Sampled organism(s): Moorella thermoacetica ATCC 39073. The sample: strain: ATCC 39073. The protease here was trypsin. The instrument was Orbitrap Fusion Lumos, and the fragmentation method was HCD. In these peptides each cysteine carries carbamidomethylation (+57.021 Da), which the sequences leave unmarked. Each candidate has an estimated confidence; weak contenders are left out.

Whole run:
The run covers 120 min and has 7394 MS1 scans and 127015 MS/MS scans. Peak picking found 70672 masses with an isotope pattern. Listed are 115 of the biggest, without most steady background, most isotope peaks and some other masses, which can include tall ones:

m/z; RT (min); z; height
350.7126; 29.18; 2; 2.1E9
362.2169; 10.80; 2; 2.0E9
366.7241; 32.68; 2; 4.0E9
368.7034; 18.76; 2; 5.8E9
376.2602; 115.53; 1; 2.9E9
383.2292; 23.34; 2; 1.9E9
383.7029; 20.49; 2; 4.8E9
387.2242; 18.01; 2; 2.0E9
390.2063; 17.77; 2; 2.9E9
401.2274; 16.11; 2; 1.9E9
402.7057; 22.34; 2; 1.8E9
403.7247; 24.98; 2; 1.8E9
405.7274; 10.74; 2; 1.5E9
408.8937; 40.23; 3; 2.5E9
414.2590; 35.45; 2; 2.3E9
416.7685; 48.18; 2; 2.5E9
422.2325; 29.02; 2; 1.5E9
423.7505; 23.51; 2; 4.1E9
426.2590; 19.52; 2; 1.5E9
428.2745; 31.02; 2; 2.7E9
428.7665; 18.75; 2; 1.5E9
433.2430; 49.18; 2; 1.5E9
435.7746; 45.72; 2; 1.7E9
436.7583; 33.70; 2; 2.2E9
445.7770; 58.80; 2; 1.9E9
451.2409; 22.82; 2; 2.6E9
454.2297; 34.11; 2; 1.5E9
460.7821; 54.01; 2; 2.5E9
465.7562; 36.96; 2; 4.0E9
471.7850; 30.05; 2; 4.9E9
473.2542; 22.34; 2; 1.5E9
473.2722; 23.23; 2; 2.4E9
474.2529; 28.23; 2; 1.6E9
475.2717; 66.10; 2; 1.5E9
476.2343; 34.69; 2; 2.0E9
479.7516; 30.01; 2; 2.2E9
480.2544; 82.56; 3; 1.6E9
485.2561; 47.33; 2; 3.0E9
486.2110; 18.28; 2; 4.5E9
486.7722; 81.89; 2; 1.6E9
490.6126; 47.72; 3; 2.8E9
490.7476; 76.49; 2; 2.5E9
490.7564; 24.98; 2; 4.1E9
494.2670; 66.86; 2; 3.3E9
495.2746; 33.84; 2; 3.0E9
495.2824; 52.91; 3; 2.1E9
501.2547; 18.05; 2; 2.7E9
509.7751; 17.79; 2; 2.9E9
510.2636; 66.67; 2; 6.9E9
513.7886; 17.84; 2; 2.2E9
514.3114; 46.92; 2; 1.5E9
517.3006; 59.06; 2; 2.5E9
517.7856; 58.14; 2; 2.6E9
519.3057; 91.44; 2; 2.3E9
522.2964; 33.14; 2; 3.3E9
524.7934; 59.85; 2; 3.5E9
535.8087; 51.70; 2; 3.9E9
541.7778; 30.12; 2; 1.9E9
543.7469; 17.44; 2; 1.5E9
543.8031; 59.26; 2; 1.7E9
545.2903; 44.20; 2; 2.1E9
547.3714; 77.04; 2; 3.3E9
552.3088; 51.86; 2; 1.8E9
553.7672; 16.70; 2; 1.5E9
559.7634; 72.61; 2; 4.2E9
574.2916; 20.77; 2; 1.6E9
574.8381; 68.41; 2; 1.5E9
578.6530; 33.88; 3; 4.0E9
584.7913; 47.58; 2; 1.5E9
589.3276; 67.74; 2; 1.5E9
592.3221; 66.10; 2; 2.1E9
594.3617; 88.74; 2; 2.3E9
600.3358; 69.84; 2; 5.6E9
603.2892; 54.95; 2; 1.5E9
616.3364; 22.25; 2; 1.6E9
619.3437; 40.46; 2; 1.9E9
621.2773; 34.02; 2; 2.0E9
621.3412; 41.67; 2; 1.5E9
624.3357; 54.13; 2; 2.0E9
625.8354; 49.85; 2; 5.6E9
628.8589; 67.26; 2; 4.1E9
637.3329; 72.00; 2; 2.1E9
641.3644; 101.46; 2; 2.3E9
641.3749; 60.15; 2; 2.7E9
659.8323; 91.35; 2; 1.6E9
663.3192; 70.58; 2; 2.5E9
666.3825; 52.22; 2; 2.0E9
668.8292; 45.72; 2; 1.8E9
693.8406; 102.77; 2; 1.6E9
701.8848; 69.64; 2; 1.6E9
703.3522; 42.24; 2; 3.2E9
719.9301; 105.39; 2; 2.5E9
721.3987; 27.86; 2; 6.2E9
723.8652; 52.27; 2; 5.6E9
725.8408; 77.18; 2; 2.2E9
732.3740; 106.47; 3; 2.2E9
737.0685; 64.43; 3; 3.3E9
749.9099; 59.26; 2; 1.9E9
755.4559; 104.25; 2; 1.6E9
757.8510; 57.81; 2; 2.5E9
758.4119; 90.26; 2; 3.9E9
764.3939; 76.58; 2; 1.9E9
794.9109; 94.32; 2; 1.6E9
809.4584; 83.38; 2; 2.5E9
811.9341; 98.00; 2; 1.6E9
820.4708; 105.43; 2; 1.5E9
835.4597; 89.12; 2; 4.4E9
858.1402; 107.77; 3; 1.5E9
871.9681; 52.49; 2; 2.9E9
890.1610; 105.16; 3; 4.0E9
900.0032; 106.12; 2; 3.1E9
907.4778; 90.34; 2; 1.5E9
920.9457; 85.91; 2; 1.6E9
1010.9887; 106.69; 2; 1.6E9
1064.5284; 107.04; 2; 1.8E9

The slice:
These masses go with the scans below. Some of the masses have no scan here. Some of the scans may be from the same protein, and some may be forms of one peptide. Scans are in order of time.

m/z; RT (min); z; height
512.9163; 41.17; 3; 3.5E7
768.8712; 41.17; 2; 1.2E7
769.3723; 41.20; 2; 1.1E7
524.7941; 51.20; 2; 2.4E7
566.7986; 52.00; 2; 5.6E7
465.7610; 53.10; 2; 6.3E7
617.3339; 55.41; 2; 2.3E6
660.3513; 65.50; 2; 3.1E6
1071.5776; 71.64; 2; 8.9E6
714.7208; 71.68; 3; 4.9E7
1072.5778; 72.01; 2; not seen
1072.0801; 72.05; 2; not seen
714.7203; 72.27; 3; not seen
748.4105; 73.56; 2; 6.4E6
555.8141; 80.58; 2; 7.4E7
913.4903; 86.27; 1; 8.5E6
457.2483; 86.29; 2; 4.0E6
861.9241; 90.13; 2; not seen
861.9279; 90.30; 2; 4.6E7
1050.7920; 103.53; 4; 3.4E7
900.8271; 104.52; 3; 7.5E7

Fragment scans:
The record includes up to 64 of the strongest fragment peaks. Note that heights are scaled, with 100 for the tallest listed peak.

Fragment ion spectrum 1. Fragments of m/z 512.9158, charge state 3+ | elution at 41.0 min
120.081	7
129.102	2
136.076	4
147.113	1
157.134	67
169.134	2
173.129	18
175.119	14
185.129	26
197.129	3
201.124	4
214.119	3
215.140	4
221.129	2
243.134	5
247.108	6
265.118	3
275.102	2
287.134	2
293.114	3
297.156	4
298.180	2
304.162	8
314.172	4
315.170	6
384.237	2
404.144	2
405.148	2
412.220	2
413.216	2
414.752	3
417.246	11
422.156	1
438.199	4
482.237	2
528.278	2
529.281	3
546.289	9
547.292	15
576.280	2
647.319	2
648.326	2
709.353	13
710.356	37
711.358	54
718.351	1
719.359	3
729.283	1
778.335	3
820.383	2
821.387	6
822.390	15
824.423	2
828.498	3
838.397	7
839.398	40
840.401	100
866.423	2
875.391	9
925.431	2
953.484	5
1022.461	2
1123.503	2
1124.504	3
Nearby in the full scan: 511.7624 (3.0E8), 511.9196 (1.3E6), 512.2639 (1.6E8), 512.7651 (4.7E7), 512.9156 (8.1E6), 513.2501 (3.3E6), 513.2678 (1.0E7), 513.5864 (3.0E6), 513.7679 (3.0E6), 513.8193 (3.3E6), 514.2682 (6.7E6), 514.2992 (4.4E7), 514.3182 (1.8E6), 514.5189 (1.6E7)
Candidate peptides:
* TVNVTFPSDYHEK, 0.90
From: Trigger factor (tig, Q2RL32)
Matched peaks:
* 147.113 = y1
* 413.216 = y3
* 576.280 = y4
* 778.335 = y6
* 875.391 = y7
* 438.199 = y7^2+
* 1022.461 = y8
* 1123.503 = y9
* 718.351 = y12^2+
* 201.124 = b2
* 315.170 = b3
* 129.102 = y1-H2O
* 297.156 = b3-H2O
* 173.129 = a2
* 120.081 = F immonium
* 136.076 = Y immonium
* 1124.504 = y9 isotope
Probably mixed in: ALEYEIER (2+, m/z 511.76): y1 175.119, b2 185.129, y2 304.162, b3 314.172, y3 417.246, y4 546.289, y5 709.353, b6 719.359, y6 838.397

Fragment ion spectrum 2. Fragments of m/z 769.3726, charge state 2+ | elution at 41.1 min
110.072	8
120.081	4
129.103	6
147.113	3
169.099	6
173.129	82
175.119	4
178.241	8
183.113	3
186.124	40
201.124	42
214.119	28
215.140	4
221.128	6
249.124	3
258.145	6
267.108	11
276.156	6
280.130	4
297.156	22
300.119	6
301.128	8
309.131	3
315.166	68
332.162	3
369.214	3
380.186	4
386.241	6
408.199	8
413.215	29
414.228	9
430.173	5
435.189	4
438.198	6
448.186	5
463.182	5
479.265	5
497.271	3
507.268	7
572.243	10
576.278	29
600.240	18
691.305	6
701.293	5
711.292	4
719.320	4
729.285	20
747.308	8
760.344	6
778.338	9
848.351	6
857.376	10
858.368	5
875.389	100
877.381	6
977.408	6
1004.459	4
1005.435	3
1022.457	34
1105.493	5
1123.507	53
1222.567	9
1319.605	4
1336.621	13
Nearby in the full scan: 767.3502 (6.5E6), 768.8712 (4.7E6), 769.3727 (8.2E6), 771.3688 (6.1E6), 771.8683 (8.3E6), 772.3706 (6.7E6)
Candidate peptides:
* TVNVTFPSDYHEK with an M+1 precursor, 0.99
From: Trigger factor (tig, Q2RL32)
Matched peaks:
* 147.113 = y1
* 276.156 = y2
* 413.215 = y3
* 576.278 = y4
* 691.305 = y5
* 778.338 = y6
* 875.389 = y7
* 438.198 = y7^2+
* 1022.457 = y8
* 1123.507 = y9
* 1222.567 = y10
* 1336.621 = y11
* 201.124 = b2
* 315.166 = b3
* 129.103 = y1-H2O
* 258.145 = y2-H2O
* 857.376 = y7-H2O
* 858.368 = y7-NH3
* 1005.435 = y8-NH3
* 1105.493 = y9-H2O
* 183.113 = b2-H2O
* 297.156 = b3-H2O
* 497.271 = b5-H2O
* 173.129 = a2
* 186.124 = internal VN-CO
* 214.119 = internal VN
* 221.128 = internal TF-CO
* 249.124 = internal TF
* 267.108 = internal HE
* 300.119 = internal PSD
* 301.128 = internal YH
* 332.162 = internal FPS
* 430.173 = internal YHE
* 463.182 = internal PSDY
* 600.240 = internal PSDYH
* 729.285 = internal PSDYHE
* 110.072 = H immonium
* 120.081 = F immonium

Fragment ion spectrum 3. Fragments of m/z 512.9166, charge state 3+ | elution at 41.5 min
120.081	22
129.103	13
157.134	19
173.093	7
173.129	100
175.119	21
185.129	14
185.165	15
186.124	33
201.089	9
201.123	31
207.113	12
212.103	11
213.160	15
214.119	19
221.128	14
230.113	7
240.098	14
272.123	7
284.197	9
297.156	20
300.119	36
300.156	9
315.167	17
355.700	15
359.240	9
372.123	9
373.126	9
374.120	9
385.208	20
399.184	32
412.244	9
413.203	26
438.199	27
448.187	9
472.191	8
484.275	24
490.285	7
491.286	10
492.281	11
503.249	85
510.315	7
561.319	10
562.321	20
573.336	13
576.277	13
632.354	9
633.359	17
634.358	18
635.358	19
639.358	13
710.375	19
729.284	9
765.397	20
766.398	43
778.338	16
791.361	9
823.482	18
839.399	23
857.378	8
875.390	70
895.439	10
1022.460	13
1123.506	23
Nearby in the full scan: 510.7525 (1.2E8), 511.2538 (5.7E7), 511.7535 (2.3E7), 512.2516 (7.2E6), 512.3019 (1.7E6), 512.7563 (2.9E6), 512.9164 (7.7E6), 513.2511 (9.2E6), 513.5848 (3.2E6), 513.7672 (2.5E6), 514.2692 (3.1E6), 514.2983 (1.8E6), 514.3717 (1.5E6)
The same precursor as scan 1 and at about the same time. Recurring here: scan 1's b2, b3, y4, y6, y7, y7^2+, y8 and y9.
Candidate peptides:
* TVNVTFPSDYHEK, 0.99
From: Trigger factor (tig, Q2RL32)
Matched peaks:
* 207.113 = y3^2+
* 576.277 = y4
* 778.338 = y6
* 875.390 = y7
* 438.199 = y7^2+
* 1022.460 = y8
* 1123.506 = y9
* 201.123 = b2
* 315.167 = b3
* 129.103 = y1-H2O
* 857.378 = y7-H2O
* 297.156 = b3-H2O
* 173.129 = a2
* 300.119 = internal PSD
* 729.284 = internal PSDYHE
* 120.081 = F immonium

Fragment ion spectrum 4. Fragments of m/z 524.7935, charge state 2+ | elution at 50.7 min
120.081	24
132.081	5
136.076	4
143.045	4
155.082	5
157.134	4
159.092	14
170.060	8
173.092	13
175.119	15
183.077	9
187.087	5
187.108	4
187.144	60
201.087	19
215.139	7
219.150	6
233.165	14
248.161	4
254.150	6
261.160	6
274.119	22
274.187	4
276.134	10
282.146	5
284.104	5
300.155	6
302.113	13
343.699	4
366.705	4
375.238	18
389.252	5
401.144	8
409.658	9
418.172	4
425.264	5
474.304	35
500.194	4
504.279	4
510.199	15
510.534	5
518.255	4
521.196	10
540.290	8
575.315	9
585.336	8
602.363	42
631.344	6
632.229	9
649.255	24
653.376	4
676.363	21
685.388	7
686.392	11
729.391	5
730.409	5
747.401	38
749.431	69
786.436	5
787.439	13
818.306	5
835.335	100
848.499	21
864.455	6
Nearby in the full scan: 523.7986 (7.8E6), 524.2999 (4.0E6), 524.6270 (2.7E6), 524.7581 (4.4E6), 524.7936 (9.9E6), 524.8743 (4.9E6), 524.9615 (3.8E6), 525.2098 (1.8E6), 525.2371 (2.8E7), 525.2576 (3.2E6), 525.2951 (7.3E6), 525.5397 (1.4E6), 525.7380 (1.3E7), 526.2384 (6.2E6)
Candidate peptides:
* EAVFQVTVR, 0.99
From: Trigger factor (tig, Q2RL32)
Matched peaks:
* 175.119 = y1
* 274.187 = y2
* 375.238 = y3
* 474.304 = y4
* 602.363 = y5
* 749.431 = y6
* 848.499 = y7
* 201.087 = b2
* 300.155 = b3
* 585.336 = y5-NH3
* 366.705 = y6-NH3^2+
* 183.077 = b2-H2O
* 282.146 = b3-H2O
* 173.092 = a2
* 120.081 = F immonium
Probably mixed in: DWATADTIR (2+, m/z 524.76): b2 302.113, y3 389.252, y4 504.279, y5 575.315, y6 676.363, y7 747.401

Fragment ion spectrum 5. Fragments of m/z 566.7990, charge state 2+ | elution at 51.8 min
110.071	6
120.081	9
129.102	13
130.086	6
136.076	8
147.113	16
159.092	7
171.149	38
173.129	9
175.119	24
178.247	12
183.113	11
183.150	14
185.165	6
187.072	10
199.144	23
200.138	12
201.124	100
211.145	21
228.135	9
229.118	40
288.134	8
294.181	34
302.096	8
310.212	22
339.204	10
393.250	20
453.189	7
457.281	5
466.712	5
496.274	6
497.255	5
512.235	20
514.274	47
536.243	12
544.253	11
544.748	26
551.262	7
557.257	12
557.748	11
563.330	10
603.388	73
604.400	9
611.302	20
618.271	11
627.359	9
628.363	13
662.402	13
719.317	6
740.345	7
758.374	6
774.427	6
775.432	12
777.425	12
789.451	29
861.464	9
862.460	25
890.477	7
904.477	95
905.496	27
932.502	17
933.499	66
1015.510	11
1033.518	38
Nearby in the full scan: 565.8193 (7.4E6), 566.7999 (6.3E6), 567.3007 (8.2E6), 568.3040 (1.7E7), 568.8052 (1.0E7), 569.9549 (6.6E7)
Candidate peptides:
* VEDGEPLVFK, 0.99
From: Trigger factor (tig, Q2RL32)
Matched peaks:
* 147.113 = y1
* 294.181 = y2
* 393.250 = y3
* 603.388 = y5
* 789.451 = y7
* 904.477 = y8
* 1033.518 = y9
* 229.118 = b2
* 740.345 = b7
* 129.102 = y1-H2O
* 130.086 = y1-NH3
* 1015.510 = y9-H2O
* 201.124 = a2
* 302.096 = internal EDG
* 310.212 = internal PLV
* 457.281 = internal PLVF
* 120.081 = F immonium
Probably mixed in: VVASFLPGQGR (2+, m/z 565.82): y1 175.119, b2 199.144, y5 514.274, y6 627.359, y7 774.427, y8 861.464

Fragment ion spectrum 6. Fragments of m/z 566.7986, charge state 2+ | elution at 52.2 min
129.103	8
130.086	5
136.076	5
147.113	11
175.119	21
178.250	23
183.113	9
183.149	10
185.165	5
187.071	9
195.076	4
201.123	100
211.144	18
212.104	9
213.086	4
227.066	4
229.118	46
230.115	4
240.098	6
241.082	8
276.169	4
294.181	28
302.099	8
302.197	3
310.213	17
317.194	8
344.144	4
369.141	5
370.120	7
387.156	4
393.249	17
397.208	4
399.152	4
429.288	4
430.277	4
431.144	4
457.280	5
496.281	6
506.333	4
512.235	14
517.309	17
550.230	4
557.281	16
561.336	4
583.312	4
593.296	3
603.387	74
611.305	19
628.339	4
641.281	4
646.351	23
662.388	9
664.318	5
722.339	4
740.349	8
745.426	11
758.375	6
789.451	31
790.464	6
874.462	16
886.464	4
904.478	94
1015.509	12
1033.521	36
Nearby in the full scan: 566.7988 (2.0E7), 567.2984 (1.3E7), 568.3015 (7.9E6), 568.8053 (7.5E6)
Same precursor as scan 5 and at about the same time. Shared peaks include that scan's b7, y1, y2, y3, y5, y7, y8 and y9.
Candidate peptides:
* VEDGEPLVFK, 0.99
From: Trigger factor (tig, Q2RL32)
Matched peaks:
* 147.113 = y1
* 294.181 = y2
* 393.249 = y3
* 506.333 = y4
* 603.387 = y5
* 302.197 = y5^2+
* 789.451 = y7
* 904.478 = y8
* 1033.521 = y9
* 229.118 = b2
* 344.144 = b3
* 740.349 = b7
* 129.103 = y1-H2O
* 130.086 = y1-NH3
* 276.169 = y2-H2O
* 886.464 = y8-H2O
* 1015.509 = y9-H2O
* 722.339 = b7-H2O
* 201.123 = a2
* 183.149 = internal PL-CO
* 187.071 = internal GE
* 211.144 = internal PL
* 302.099 = internal EDG
* 310.213 = internal PLV
* 397.208 = internal GEPL
* 399.152 = internal DGEP
* 431.144 = internal EDGE
* 457.280 = internal PLVF

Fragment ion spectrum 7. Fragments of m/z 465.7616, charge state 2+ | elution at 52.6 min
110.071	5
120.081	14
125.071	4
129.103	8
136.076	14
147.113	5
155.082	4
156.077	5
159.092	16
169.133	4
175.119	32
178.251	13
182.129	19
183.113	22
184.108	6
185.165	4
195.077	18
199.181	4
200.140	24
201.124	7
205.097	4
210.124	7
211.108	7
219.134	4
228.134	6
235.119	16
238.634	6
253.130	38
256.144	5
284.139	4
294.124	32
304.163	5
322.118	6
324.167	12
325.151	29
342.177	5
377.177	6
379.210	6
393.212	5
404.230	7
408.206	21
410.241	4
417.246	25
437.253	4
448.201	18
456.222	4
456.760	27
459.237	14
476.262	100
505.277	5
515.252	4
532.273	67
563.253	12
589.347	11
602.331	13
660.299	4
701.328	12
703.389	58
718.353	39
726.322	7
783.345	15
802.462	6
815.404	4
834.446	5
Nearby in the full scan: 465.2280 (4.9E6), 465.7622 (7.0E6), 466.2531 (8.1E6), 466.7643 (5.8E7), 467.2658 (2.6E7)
Candidate peptides:
* QVNIPGFR, 0.99
From: Trigger factor (tig, Q2RL32)
Matched peaks:
* 175.119 = y1
* 379.210 = y3
* 476.262 = y4
* 238.634 = y4^2+
* 589.347 = y5
* 703.389 = y6
* 802.462 = y7
* 228.134 = b2
* 342.177 = b3
* 459.237 = y4-NH3
* 210.124 = b2-H2O
* 211.108 = b2-NH3
* 324.167 = b3-H2O
* 325.151 = b3-NH3
* 437.253 = b4-H2O
* 200.140 = a2
* 456.760 = precursor-H2O^2+
* 155.082 = internal PG
* 205.097 = internal GF
* 120.081 = F immonium
Probably mixed in: NPWDLER (2+, m/z 465.23): y2 304.163, y3 417.246, y4 532.273, y5 718.353, y6 815.404

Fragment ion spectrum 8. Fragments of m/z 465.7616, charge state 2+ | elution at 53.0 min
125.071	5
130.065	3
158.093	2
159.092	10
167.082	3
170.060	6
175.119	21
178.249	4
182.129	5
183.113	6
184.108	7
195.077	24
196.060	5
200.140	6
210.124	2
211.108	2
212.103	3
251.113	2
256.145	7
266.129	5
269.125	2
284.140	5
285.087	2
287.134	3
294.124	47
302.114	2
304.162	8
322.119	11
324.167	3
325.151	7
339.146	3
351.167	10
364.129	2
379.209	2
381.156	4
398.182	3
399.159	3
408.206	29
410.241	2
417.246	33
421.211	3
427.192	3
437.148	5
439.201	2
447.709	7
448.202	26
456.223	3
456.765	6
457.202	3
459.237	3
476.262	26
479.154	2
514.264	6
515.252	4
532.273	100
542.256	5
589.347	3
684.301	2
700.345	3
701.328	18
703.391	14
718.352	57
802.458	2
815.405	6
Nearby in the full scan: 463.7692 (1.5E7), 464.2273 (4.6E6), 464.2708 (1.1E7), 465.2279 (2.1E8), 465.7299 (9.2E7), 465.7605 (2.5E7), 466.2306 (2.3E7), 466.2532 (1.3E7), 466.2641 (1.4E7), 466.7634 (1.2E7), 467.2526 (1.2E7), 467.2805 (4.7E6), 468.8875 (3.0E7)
Same precursor as scan 7 and at about the same time. Shared peaks include that scan's y1, y3, y4, y5, y6 and y7.
Candidate peptides:
* QVNIPGFR, 0.99
From: Trigger factor (tig, Q2RL32)
Matched peaks:
* 175.119 = y1
* 379.209 = y3
* 476.262 = y4
* 589.347 = y5
* 703.391 = y6
* 802.458 = y7
* 158.093 = y1-NH3
* 459.237 = y4-NH3
* 210.124 = b2-H2O
* 211.108 = b2-NH3
* 324.167 = b3-H2O
* 325.151 = b3-NH3
* 200.140 = a2
Probably mixed in: NPWDLER (2+, m/z 465.23): b2 212.103, y2 304.162, b3 398.182, y3 417.246, y4 532.273, y5 718.352, y6 815.405

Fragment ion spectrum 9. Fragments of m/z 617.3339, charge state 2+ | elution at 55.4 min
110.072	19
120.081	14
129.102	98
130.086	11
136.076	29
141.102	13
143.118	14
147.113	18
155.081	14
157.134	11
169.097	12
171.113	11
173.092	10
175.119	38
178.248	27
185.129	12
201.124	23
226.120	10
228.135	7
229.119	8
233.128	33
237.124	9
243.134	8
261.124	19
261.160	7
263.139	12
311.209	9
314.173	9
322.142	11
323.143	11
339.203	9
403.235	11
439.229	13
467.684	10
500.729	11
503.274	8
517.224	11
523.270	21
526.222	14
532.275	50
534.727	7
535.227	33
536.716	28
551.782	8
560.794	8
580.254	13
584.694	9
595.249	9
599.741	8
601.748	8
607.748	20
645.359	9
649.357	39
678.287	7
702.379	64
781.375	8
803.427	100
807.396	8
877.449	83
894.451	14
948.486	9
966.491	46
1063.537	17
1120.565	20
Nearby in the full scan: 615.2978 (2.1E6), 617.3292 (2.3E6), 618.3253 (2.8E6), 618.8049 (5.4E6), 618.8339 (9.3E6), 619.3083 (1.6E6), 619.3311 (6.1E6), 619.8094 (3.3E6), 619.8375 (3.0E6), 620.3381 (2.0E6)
Candidate peptides:
* LGPYTGLEVER, 0.90
From: Trigger factor (tig, Q2RL32)
Matched peaks:
* 175.119 = y1
* 403.235 = y3
* 645.359 = y5
* 803.427 = y7
* 966.491 = y8
* 1063.537 = y9
* 1120.565 = y10
* 560.794 = y10^2+
* 171.113 = b2
* 532.275 = b5
* 702.379 = b7
* 314.173 = y5-H2O^2+
* 948.486 = y8-H2O
* 523.270 = y9-H2O^2+
* 551.782 = y10-H2O^2+
* 143.118 = a2
* 322.142 = internal YTG
* 136.076 = Y immonium

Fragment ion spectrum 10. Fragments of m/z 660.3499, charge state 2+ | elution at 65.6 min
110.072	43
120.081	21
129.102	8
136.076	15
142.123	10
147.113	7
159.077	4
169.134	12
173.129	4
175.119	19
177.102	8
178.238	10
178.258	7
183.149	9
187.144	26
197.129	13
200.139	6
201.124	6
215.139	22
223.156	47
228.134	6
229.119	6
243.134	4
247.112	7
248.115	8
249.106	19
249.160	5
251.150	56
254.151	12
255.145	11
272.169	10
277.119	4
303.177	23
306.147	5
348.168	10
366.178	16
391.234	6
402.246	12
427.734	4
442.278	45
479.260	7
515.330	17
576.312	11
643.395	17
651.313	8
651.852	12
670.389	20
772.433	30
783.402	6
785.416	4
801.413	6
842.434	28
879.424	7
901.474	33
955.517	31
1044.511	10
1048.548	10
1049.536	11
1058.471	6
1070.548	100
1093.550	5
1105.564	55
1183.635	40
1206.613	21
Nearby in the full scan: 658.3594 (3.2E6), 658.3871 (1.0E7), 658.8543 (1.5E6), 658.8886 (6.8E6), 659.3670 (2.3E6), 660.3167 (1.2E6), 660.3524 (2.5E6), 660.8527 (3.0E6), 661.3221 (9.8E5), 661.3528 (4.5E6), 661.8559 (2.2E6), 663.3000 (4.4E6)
Candidate peptides:
* ITGFEEQLVGAR, 0.99
From: Trigger factor (tig, Q2RL32)
Matched peaks:
* 175.119 = y1
* 303.177 = y3
* 402.246 = y4
* 515.330 = y5
* 643.395 = y6
* 772.433 = y7
* 901.474 = y8
* 1048.548 = y9
* 1105.564 = y10
* 1206.613 = y11
* 215.139 = b2
* 197.129 = b2-H2O
* 254.151 = b3-H2O
* 187.144 = a2
* 228.134 = internal VGA
* 306.147 = internal TGF
* 120.081 = F immonium

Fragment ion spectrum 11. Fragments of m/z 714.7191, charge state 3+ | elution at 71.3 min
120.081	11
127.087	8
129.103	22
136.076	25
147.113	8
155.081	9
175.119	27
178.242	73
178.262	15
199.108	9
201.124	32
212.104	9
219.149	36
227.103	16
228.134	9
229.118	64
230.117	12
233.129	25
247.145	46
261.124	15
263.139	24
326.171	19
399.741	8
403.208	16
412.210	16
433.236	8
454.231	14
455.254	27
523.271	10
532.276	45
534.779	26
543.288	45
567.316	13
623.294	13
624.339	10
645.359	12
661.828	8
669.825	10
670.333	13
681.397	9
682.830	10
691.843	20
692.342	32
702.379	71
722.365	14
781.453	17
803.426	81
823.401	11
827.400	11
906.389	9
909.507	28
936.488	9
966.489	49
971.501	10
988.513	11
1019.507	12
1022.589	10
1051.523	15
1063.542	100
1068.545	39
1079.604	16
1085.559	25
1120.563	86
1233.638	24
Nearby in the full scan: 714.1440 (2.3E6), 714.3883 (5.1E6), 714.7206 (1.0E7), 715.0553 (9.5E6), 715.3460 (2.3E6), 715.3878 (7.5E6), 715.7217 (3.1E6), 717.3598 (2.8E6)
Compared with scan 9, the neutral mass is about 908.48 Da heavier. Recurring here: scan 9's y1, y5, y7, y8, y9 and y10. Moved by the same mass: scan 9's b2 to 1079.604 (b10 here).
Candidate peptides:
* VEVKPEVQLGPYTGLEVER, 0.99
From: Trigger factor (tig, Q2RL32)
Matched peaks:
* 175.119 = y1
* 532.276 = y4
* 645.359 = y5
* 702.379 = y6
* 803.426 = y7
* 966.489 = y8
* 1063.542 = y9
* 1120.563 = y10
* 1233.638 = y11
* 229.118 = b2
* 781.453 = b7
* 909.507 = b8
* 455.254 = b8^2+
* 1022.589 = b9
* 1079.604 = b10
* 523.271 = y9-H2O^2+
* 201.124 = a2
* 127.087 = internal GP-CO
* 155.081 = internal GP
* 199.108 = internal PE-CO
* 227.103 = internal PE
* 228.134 = internal VQ
* 233.129 = internal PY-CO
* 261.124 = internal PY
* 326.171 = internal PEV
* 454.231 = internal PEVQ
* 567.316 = internal PEVQL
* 624.339 = internal PEVQLG
* 136.076 = Y immonium

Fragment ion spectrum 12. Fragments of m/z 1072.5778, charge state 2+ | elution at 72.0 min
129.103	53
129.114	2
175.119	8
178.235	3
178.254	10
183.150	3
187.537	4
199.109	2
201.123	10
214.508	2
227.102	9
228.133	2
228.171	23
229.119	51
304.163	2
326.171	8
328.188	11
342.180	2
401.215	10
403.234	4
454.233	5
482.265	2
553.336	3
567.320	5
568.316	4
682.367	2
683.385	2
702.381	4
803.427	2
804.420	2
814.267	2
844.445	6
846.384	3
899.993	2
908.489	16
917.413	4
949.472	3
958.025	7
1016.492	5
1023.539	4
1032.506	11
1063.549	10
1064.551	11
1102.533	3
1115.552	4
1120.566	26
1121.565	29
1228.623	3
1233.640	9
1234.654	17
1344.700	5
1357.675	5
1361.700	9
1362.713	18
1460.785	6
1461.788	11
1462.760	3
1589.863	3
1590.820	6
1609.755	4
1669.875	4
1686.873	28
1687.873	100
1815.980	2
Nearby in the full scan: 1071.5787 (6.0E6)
Candidate peptides:
* VEVKPEVQ(deam)LGPYTGLEVER with an M+1 precursor, 0.75
* VEVKPEVQLGPYTGLEVER with an M+2 precursor, 0.15
The 1 Da shift has two readings: isotope or deamidation.
From: Trigger factor (tig, Q2RL32)
Matched peaks under the best match:
* 175.119 = y1
* 304.163 = y2
* 403.234 = y3
* 702.381 = y6
* 803.427 = y7
* 1063.549 = y9
* 1120.566 = y10
* 1233.640 = y11
* 1362.713 = y12
* 1590.820 = y14
* 1687.873 = y15
* 844.445 = y15^2+
* 1815.980 = y16
* 908.489 = y16^2+
* 958.025 = y17^2+
* 229.119 = b2
* 328.188 = b3
* 553.336 = b5
* 682.367 = b6
* 949.472 = y8-NH3
* 1102.533 = y10-H2O
* 1344.700 = y12-H2O
* 1669.875 = y15-H2O
* 201.123 = a2
* 199.109 = internal PE-CO
* 227.102 = internal PE
* 228.171 = internal VK
* 326.171 = internal PEV
* 129.114 = R immonium
* 1064.551 = y9 isotope
* 1121.565 = y10 isotope
* 1234.654 = y11 isotope

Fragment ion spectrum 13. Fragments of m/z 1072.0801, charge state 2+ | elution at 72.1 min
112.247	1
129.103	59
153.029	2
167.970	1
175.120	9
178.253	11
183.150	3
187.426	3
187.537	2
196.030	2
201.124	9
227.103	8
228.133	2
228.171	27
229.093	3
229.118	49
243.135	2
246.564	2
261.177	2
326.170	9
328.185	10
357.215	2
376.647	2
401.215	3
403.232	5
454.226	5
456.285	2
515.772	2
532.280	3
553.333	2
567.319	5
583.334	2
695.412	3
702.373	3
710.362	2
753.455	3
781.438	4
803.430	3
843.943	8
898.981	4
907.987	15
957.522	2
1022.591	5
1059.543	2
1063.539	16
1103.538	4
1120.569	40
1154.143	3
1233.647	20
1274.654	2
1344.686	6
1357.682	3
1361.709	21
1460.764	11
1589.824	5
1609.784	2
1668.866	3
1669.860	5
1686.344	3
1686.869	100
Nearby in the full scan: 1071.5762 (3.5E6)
Candidate peptides:
* VEVKPEVQLGPYTGLEVER with an M+1 precursor, 0.99
From: Trigger factor (tig, Q2RL32)
Matched peaks:
* 175.120 = y1
* 403.232 = y3
* 532.280 = y4
* 702.373 = y6
* 803.430 = y7
* 1063.539 = y9
* 1120.569 = y10
* 1233.647 = y11
* 1361.709 = y12
* 1460.764 = y13
* 1589.824 = y14
* 1686.869 = y15
* 843.943 = y15^2+
* 907.987 = y16^2+
* 957.522 = y17^2+
* 229.118 = b2
* 328.185 = b3
* 456.285 = b4
* 553.333 = b5
* 781.438 = b7
* 1022.591 = b9
* 1103.538 = y10-NH3
* 1344.686 = y12-NH3
* 1668.866 = y15-H2O
* 1669.860 = y15-NH3
* 898.981 = y16-H2O^2+
* 201.124 = a2
* 753.455 = a7
* 227.103 = internal PE
* 228.133 = internal VQ
* 228.171 = internal VK
* 243.135 = internal LE
* 326.170 = internal PEV
* 357.215 = internal EVK
* 567.319 = internal PEVQL

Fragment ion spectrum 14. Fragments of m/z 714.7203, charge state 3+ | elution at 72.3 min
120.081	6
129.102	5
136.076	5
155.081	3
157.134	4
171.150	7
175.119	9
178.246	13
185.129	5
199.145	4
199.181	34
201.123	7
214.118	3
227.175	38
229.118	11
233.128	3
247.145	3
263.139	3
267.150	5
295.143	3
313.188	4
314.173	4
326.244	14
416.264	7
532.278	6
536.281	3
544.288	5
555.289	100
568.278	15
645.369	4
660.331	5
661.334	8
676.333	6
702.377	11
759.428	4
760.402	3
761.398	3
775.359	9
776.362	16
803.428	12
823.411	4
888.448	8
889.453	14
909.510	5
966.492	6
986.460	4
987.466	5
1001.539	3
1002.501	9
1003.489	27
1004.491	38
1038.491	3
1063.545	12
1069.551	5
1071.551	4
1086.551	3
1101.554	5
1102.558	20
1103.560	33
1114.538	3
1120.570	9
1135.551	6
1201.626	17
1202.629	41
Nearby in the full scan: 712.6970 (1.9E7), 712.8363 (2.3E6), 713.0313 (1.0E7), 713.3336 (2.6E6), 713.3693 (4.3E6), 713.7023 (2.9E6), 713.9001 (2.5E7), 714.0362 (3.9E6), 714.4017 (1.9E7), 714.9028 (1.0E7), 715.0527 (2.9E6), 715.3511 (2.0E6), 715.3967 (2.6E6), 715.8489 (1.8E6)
The same precursor as scan 11. The peaks in common include that scan's y1, y4, y5, y6, y7, y8, y9 and y10.
Candidate peptides:
* VEVKPEVQLGPYTGLEVER, 0.99
From: Trigger factor (tig, Q2RL32)
Matched peaks:
* 175.119 = y1
* 532.278 = y4
* 645.369 = y5
* 702.377 = y6
* 803.428 = y7
* 966.492 = y8
* 1063.545 = y9
* 1120.570 = y10
* 229.118 = b2
* 909.510 = b8
* 314.173 = y5-H2O^2+
* 1102.558 = y10-H2O
* 201.123 = a2
* 136.076 = Y immonium

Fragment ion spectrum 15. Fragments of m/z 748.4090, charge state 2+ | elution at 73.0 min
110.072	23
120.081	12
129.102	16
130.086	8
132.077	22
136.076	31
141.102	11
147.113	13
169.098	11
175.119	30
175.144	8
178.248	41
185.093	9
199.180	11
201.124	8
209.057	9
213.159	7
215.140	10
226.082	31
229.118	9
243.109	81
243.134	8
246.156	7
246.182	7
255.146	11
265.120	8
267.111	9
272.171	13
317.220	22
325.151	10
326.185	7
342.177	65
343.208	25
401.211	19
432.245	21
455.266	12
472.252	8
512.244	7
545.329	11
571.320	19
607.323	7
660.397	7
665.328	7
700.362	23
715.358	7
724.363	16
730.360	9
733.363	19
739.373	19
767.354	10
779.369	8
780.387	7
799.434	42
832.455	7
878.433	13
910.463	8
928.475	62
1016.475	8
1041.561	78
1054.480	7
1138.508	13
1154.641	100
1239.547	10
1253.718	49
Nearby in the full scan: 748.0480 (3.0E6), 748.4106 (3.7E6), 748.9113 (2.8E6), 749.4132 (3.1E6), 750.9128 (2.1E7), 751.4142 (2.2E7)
Candidate peptides:
* NQVLLEVEVEAPR, 0.99
From: Trigger factor (tig, Q2RL32)
Matched peaks:
* 175.119 = y1
* 272.171 = y2
* 343.208 = y3
* 472.252 = y4
* 571.320 = y5
* 700.362 = y6
* 799.434 = y7
* 928.475 = y8
* 1041.561 = y9
* 1154.641 = y10
* 1253.718 = y11
* 243.109 = b2
* 342.177 = b3
* 455.266 = b4
* 255.146 = y2-NH3
* 326.185 = y3-NH3
* 910.463 = y8-H2O
* 226.082 = b2-NH3
* 325.151 = b3-NH3
* 141.102 = internal AP-CO
* 169.098 = internal AP
* 201.124 = internal EV-CO
* 213.159 = internal VL
* 215.140 = internal LE-CO
* 229.118 = internal EV
* 243.134 = internal LE

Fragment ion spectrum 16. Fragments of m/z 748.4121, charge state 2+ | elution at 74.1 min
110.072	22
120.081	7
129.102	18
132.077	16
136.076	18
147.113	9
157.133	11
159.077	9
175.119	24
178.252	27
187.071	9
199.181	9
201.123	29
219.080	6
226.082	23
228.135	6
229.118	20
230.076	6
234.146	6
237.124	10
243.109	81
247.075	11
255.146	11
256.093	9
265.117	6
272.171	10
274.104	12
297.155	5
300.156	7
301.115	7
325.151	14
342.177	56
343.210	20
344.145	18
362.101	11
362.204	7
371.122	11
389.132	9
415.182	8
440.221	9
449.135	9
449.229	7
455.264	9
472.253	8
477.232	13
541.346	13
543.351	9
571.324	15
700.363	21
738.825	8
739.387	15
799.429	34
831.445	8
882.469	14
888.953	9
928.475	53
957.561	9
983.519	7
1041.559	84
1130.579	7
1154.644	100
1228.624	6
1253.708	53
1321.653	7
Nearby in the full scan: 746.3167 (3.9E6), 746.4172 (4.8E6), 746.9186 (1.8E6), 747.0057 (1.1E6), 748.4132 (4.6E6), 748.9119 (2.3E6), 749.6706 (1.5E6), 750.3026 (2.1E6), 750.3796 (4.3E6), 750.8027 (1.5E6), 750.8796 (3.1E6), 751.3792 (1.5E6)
The same precursor as scan 15. The peaks in common include scan 15's y4, y5, y6, y7, y8, y9, y10 and y11.
Candidate peptides:
* NQVLLEVEVEAPR, 0.99
From: Trigger factor (tig, Q2RL32)
Matched peaks:
* 175.119 = y1
* 272.171 = y2
* 343.210 = y3
* 472.253 = y4
* 571.324 = y5
* 700.363 = y6
* 799.429 = y7
* 928.475 = y8
* 1041.559 = y9
* 1154.644 = y10
* 1253.708 = y11
* 243.109 = b2
* 342.177 = b3
* 455.264 = b4
* 255.146 = y2-NH3
* 226.082 = b2-NH3
* 325.151 = b3-NH3
* 201.123 = internal EV-CO
* 228.135 = internal QV
* 229.118 = internal EV
* 300.156 = internal VEA

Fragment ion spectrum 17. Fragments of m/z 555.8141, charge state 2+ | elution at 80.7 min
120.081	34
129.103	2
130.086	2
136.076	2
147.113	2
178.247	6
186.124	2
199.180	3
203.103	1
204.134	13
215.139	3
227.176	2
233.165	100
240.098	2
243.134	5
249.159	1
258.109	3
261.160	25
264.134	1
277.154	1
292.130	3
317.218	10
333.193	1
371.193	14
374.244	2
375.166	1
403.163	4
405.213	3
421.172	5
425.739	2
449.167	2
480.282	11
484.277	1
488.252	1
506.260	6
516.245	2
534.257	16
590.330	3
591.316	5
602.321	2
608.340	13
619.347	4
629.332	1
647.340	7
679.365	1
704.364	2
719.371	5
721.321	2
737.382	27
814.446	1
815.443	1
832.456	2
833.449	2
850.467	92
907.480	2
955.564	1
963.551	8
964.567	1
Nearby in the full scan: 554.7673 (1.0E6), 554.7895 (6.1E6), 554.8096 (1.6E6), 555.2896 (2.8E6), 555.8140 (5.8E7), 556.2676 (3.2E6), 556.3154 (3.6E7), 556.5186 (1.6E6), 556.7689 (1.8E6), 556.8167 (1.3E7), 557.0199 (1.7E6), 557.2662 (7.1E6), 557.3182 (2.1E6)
Candidate peptides:
* FILEQYIGK, 0.99
From: Trigger factor (tig, Q2RL32)
Matched peaks:
* 147.113 = y1
* 204.134 = y2
* 317.218 = y3
* 480.282 = y4
* 608.340 = y5
* 737.382 = y6
* 850.467 = y7
* 425.739 = y7^2+
* 963.551 = y8
* 261.160 = b2
* 374.244 = b3
* 129.103 = y1-H2O
* 130.086 = y1-NH3
* 186.124 = y2-H2O
* 591.316 = y5-NH3
* 719.371 = y6-H2O
* 832.456 = y7-H2O
* 233.165 = a2
* 199.180 = internal IL-CO
* 215.139 = internal LE-CO
* 227.176 = internal IL
* 240.098 = internal EQ-H2O
* 243.134 = internal LE
* 249.159 = internal YI-CO
* 258.109 = internal EQ
* 264.134 = internal QY-CO
* 277.154 = internal YI
* 292.130 = internal QY
* 371.193 = internal LEQ
* 403.163 = internal EQY-H2O
* 405.213 = internal QYI
* 421.172 = internal EQY
* 484.277 = internal ILEQ
* 534.257 = internal LEQY
* 120.081 = F immonium
* 136.076 = Y immonium

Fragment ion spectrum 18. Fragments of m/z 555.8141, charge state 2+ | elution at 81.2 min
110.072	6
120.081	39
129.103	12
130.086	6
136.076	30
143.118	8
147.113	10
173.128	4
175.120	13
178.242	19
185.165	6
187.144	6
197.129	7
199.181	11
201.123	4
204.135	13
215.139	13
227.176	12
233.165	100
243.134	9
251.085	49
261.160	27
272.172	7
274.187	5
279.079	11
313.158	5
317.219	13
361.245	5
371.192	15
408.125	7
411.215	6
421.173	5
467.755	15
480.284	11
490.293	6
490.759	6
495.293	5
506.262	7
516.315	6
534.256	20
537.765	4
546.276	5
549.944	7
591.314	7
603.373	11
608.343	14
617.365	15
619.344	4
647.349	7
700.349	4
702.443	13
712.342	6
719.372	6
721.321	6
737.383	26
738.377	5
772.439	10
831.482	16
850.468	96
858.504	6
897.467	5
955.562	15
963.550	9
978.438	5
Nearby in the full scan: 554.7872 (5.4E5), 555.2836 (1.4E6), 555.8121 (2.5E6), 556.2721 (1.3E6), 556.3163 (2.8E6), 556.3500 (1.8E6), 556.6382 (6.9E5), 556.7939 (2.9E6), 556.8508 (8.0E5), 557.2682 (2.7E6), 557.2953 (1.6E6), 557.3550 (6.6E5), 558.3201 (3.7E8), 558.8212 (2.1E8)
Same precursor as scan 17. Recurring here: scan 17's y1, y2, y3, y4, y5, y6, y7 and y8.
Candidate peptides:
* FILEQYIGK, 0.99
From: Trigger factor (tig, Q2RL32)
Matched peaks:
* 147.113 = y1
* 204.135 = y2
* 317.219 = y3
* 480.284 = y4
* 608.343 = y5
* 737.383 = y6
* 850.468 = y7
* 963.550 = y8
* 261.160 = b2
* 129.103 = y1-H2O
* 130.086 = y1-NH3
* 591.314 = y5-NH3
* 719.372 = y6-H2O
* 233.165 = a2
* 199.181 = internal IL-CO
* 215.139 = internal LE-CO
* 227.176 = internal IL
* 243.134 = internal LE
* 371.192 = internal LEQ
* 421.173 = internal EQY
* 534.256 = internal LEQY
* 120.081 = F immonium
* 136.076 = Y immonium

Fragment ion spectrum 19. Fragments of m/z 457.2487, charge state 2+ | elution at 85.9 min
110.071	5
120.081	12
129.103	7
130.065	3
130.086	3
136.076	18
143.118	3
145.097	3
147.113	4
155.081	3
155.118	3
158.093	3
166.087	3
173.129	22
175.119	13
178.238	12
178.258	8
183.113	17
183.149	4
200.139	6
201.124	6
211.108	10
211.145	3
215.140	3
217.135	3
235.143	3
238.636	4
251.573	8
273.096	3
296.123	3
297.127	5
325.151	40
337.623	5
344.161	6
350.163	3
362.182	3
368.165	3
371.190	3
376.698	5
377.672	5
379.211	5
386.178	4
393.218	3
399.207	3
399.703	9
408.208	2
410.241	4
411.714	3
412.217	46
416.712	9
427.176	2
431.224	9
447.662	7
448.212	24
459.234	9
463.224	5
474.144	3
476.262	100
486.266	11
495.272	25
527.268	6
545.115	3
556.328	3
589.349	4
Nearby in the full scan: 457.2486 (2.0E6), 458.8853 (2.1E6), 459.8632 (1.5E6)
Against scan 7, this peptide measures about 17.03 Da lighter. Recurring here: scan 7's y1, y3, y4, y4^2+ and y5. Shifted by that mass: scan 7's b2 to 211.108, b3 to 325.151.
Candidate peptides:
* (pyro)-QVNIPGFR, 0.99
From: Trigger factor (tig, Q2RL32)
Matched peaks:
* 175.119 = y1
* 379.211 = y3
* 476.262 = y4
* 238.636 = y4^2+
* 589.349 = y5
* 211.108 = b2
* 325.151 = b3
* 158.093 = y1-NH3
* 362.182 = y3-NH3
* 459.234 = y4-NH3
* 393.218 = y7-NH3^2+
* 183.113 = a2
* 120.081 = F immonium

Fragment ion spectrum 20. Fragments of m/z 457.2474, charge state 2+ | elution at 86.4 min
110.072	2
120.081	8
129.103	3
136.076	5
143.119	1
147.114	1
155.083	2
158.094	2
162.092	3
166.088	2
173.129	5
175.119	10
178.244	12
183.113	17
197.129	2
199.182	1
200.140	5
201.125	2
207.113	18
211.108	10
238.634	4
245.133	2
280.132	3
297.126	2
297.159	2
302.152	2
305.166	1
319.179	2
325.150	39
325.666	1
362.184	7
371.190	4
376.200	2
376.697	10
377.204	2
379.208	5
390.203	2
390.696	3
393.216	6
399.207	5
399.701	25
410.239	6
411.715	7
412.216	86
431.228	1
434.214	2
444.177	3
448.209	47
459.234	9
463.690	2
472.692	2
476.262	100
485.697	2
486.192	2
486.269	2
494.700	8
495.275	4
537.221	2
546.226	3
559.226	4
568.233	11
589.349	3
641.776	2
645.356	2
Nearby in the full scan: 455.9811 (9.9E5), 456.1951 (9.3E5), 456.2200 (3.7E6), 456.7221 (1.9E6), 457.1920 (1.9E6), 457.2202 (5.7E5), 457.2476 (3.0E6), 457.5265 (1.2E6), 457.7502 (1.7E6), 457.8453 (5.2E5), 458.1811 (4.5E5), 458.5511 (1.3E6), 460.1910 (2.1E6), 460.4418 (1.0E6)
Same precursor as scan 19. Recurring here: that scan's b2, b3, y1, y3, y4, y4^2+ and y5.
Candidate peptides:
* (pyro)-QVNIPGFR, 0.95
From: Trigger factor (tig, Q2RL32)
Matched peaks:
* 175.119 = y1
* 379.208 = y3
* 476.262 = y4
* 238.634 = y4^2+
* 589.349 = y5
* 211.108 = b2
* 325.150 = b3
* 158.094 = y1-NH3
* 362.184 = y3-NH3
* 459.234 = y4-NH3
* 393.216 = y7-NH3^2+
* 183.113 = a2
* 297.159 = a3
* 155.083 = internal PG
* 302.152 = internal PGF
* 120.081 = F immonium

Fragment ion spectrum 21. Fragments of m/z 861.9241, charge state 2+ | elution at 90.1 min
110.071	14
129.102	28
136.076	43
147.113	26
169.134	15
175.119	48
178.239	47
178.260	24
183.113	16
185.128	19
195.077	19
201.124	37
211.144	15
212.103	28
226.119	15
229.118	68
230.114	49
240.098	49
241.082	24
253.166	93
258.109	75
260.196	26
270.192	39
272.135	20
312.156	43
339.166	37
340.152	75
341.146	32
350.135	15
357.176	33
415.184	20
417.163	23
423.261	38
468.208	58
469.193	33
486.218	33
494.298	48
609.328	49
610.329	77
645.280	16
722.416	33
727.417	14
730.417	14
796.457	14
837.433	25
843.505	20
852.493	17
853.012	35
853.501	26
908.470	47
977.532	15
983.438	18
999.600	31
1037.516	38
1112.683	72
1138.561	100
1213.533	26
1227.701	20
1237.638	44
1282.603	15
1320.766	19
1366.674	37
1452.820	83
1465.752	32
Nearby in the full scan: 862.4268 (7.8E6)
Candidate peptides:
* QEVEVTEADIDAYLK, 0.99
From: Trigger factor (tig, Q2RL32)
Matched peaks:
* 147.113 = y1
* 260.196 = y2
* 423.261 = y3
* 494.298 = y4
* 609.328 = y5
* 722.416 = y6
* 837.433 = y7
* 908.470 = y8
* 1037.516 = y9
* 1138.561 = y10
* 1237.638 = y11
* 1366.674 = y12
* 1465.752 = y13
* 258.109 = b2
* 357.176 = b3
* 486.218 = b4
* 129.102 = y1-H2O
* 240.098 = b2-H2O
* 241.082 = b2-NH3
* 339.166 = b3-H2O
* 340.152 = b3-NH3
* 468.208 = b4-H2O
* 469.193 = b4-NH3
* 983.438 = b9-H2O
* 230.114 = a2
* 183.113 = internal VT-H2O
* 201.124 = internal VT
* 229.118 = internal EV
* 350.135 = internal DAY
* 415.184 = internal ADID
* 417.163 = internal TEAD
* 136.076 = Y immonium

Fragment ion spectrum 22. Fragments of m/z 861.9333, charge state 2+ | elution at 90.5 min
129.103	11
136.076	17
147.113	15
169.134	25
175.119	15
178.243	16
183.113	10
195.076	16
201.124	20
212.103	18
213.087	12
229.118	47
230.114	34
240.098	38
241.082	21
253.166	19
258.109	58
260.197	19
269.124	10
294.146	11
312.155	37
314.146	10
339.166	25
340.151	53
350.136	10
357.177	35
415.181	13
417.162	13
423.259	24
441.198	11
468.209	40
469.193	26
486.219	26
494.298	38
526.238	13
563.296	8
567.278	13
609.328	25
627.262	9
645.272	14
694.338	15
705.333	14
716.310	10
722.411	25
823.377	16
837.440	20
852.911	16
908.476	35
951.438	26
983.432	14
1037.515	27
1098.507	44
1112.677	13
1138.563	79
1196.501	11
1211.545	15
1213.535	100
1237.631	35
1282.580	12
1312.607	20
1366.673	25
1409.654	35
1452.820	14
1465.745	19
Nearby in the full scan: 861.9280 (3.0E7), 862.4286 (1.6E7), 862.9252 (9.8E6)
The same precursor as scan 21 and at about the same time. Shared peaks include scan 21's y6, y7, y8, y9, y10, y11, y12 and y13.
Candidate peptides:
* QEVEVTEADIDAYLK, 0.90
From: Trigger factor (tig, Q2RL32)
Matched peaks:
* 147.113 = y1
* 260.197 = y2
* 423.259 = y3
* 494.298 = y4
* 609.328 = y5
* 722.411 = y6
* 837.440 = y7
* 908.476 = y8
* 1037.515 = y9
* 1138.563 = y10
* 1237.631 = y11
* 1366.673 = y12
* 1465.745 = y13
* 258.109 = b2
* 357.177 = b3
* 486.219 = b4
* 129.103 = y1-H2O
* 240.098 = b2-H2O
* 241.082 = b2-NH3
* 339.166 = b3-H2O
* 340.151 = b3-NH3
* 468.209 = b4-H2O
* 469.193 = b4-NH3
* 567.278 = b5-H2O
* 983.432 = b9-H2O
* 1211.545 = b11-H2O
* 1282.580 = b12-H2O
* 230.114 = a2
* 183.113 = internal VT-H2O
* 201.124 = internal VT
* 229.118 = internal EV
* 350.136 = internal DAY
* 415.181 = internal ADID
* 417.162 = internal TEAD
* 136.076 = Y immonium

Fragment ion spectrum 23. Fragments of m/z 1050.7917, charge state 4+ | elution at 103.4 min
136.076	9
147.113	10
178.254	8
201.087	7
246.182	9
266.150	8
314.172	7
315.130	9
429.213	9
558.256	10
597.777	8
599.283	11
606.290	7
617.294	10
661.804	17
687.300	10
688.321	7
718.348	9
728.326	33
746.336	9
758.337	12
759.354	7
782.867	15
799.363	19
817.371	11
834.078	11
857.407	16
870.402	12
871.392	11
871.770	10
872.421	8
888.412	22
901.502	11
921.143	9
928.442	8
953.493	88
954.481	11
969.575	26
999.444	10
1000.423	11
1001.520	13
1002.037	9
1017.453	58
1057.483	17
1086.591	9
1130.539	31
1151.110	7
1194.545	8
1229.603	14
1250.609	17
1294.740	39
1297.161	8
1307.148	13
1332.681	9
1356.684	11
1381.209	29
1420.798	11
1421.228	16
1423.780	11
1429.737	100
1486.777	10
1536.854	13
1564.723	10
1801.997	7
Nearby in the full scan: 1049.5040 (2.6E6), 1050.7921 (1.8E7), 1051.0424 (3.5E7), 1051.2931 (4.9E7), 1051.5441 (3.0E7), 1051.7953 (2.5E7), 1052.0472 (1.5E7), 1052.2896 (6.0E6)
Candidate peptides:
* EPIYNEAAEIVIPPAYEEAVAEHQLEPIDRPEVEIVK, 0.98
From: Trigger factor (tig, Q2RL32)
Matched peaks:
* 147.113 = y1
* 246.182 = y2
* 969.575 = y8
* 1294.740 = y11
* 1423.780 = y12
* 1536.854 = y13
* 1801.997 = y15
* 901.502 = y15^2+
* 1086.591 = y19^2+
* 1151.110 = y20^2+
* 1297.161 = y22^2+
* 1332.681 = y23^2+
* 1381.209 = y24^2+
* 921.143 = y24^3+
* 1429.737 = y25^2+
* 953.493 = y25^3+
* 617.294 = b5
* 746.336 = b6
* 817.371 = b7
* 888.412 = b8
* 1017.453 = b9
* 1130.539 = b10
* 1229.603 = b11
* 1421.228 = y25-NH3^2+
* 599.283 = b5-H2O
* 728.326 = b6-H2O
* 799.363 = b7-H2O
* 870.402 = b8-H2O
* 871.392 = b8-NH3
* 999.444 = b9-H2O
* 1000.423 = b9-NH3
* 201.087 = internal EA
* 266.150 = internal PPA
* 314.172 = internal AEI
* 315.130 = internal NEA
* 429.213 = internal PPAY
* 558.256 = internal PPAYE
* 687.300 = internal PPAYEE
* 136.076 = Y immonium

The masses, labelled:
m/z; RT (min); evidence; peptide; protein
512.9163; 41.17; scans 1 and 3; TVNVTFPSDYHEK; tig
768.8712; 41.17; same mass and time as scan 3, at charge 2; TVNVTFPSDYHEK; tig
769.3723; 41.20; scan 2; TVNVTFPSDYHEK with an M+1 precursor; tig
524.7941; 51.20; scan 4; EAVFQVTVR; tig
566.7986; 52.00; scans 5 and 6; VEDGEPLVFK; tig
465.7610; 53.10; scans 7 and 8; QVNIPGFR; tig
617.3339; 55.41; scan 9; LGPYTGLEVER; tig
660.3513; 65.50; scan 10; ITGFEEQLVGAR; tig
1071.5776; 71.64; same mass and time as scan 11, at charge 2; VEVKPEVQLGPYTGLEVER; tig
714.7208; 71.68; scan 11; VEVKPEVQLGPYTGLEVER; tig
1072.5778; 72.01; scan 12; VEVKPEVQ(deam)LGPYTGLEVER with an M+1 precursor (uncertain); tig
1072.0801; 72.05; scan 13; VEVKPEVQLGPYTGLEVER with an M+1 precursor; tig
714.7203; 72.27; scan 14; VEVKPEVQLGPYTGLEVER; tig
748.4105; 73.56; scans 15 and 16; NQVLLEVEVEAPR; tig
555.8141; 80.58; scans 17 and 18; FILEQYIGK; tig
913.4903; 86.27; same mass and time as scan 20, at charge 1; (pyro)-QVNIPGFR; tig
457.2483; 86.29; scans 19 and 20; (pyro)-QVNIPGFR; tig
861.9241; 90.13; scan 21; QEVEVTEADIDAYLK; tig
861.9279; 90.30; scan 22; QEVEVTEADIDAYLK; tig
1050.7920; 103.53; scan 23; EPIYNEAAEIVIPPAYEEAVAEHQLEPIDRPEVEIVK; tig
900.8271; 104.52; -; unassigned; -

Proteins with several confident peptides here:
- Scans 1, 2, 3, 4, 5, 6, 7, 8, 9, 10, 11, 12, 13, 14, 15, 16, 17, 18, 19, 20, 21, 22 and 23: 11 peptides of Trigger factor (tig, Q2RL32). These scans cover residues 11-23, 38-45, 52-107, 110-143, 197-208, 214-226 and 232-240 of its 446 residues.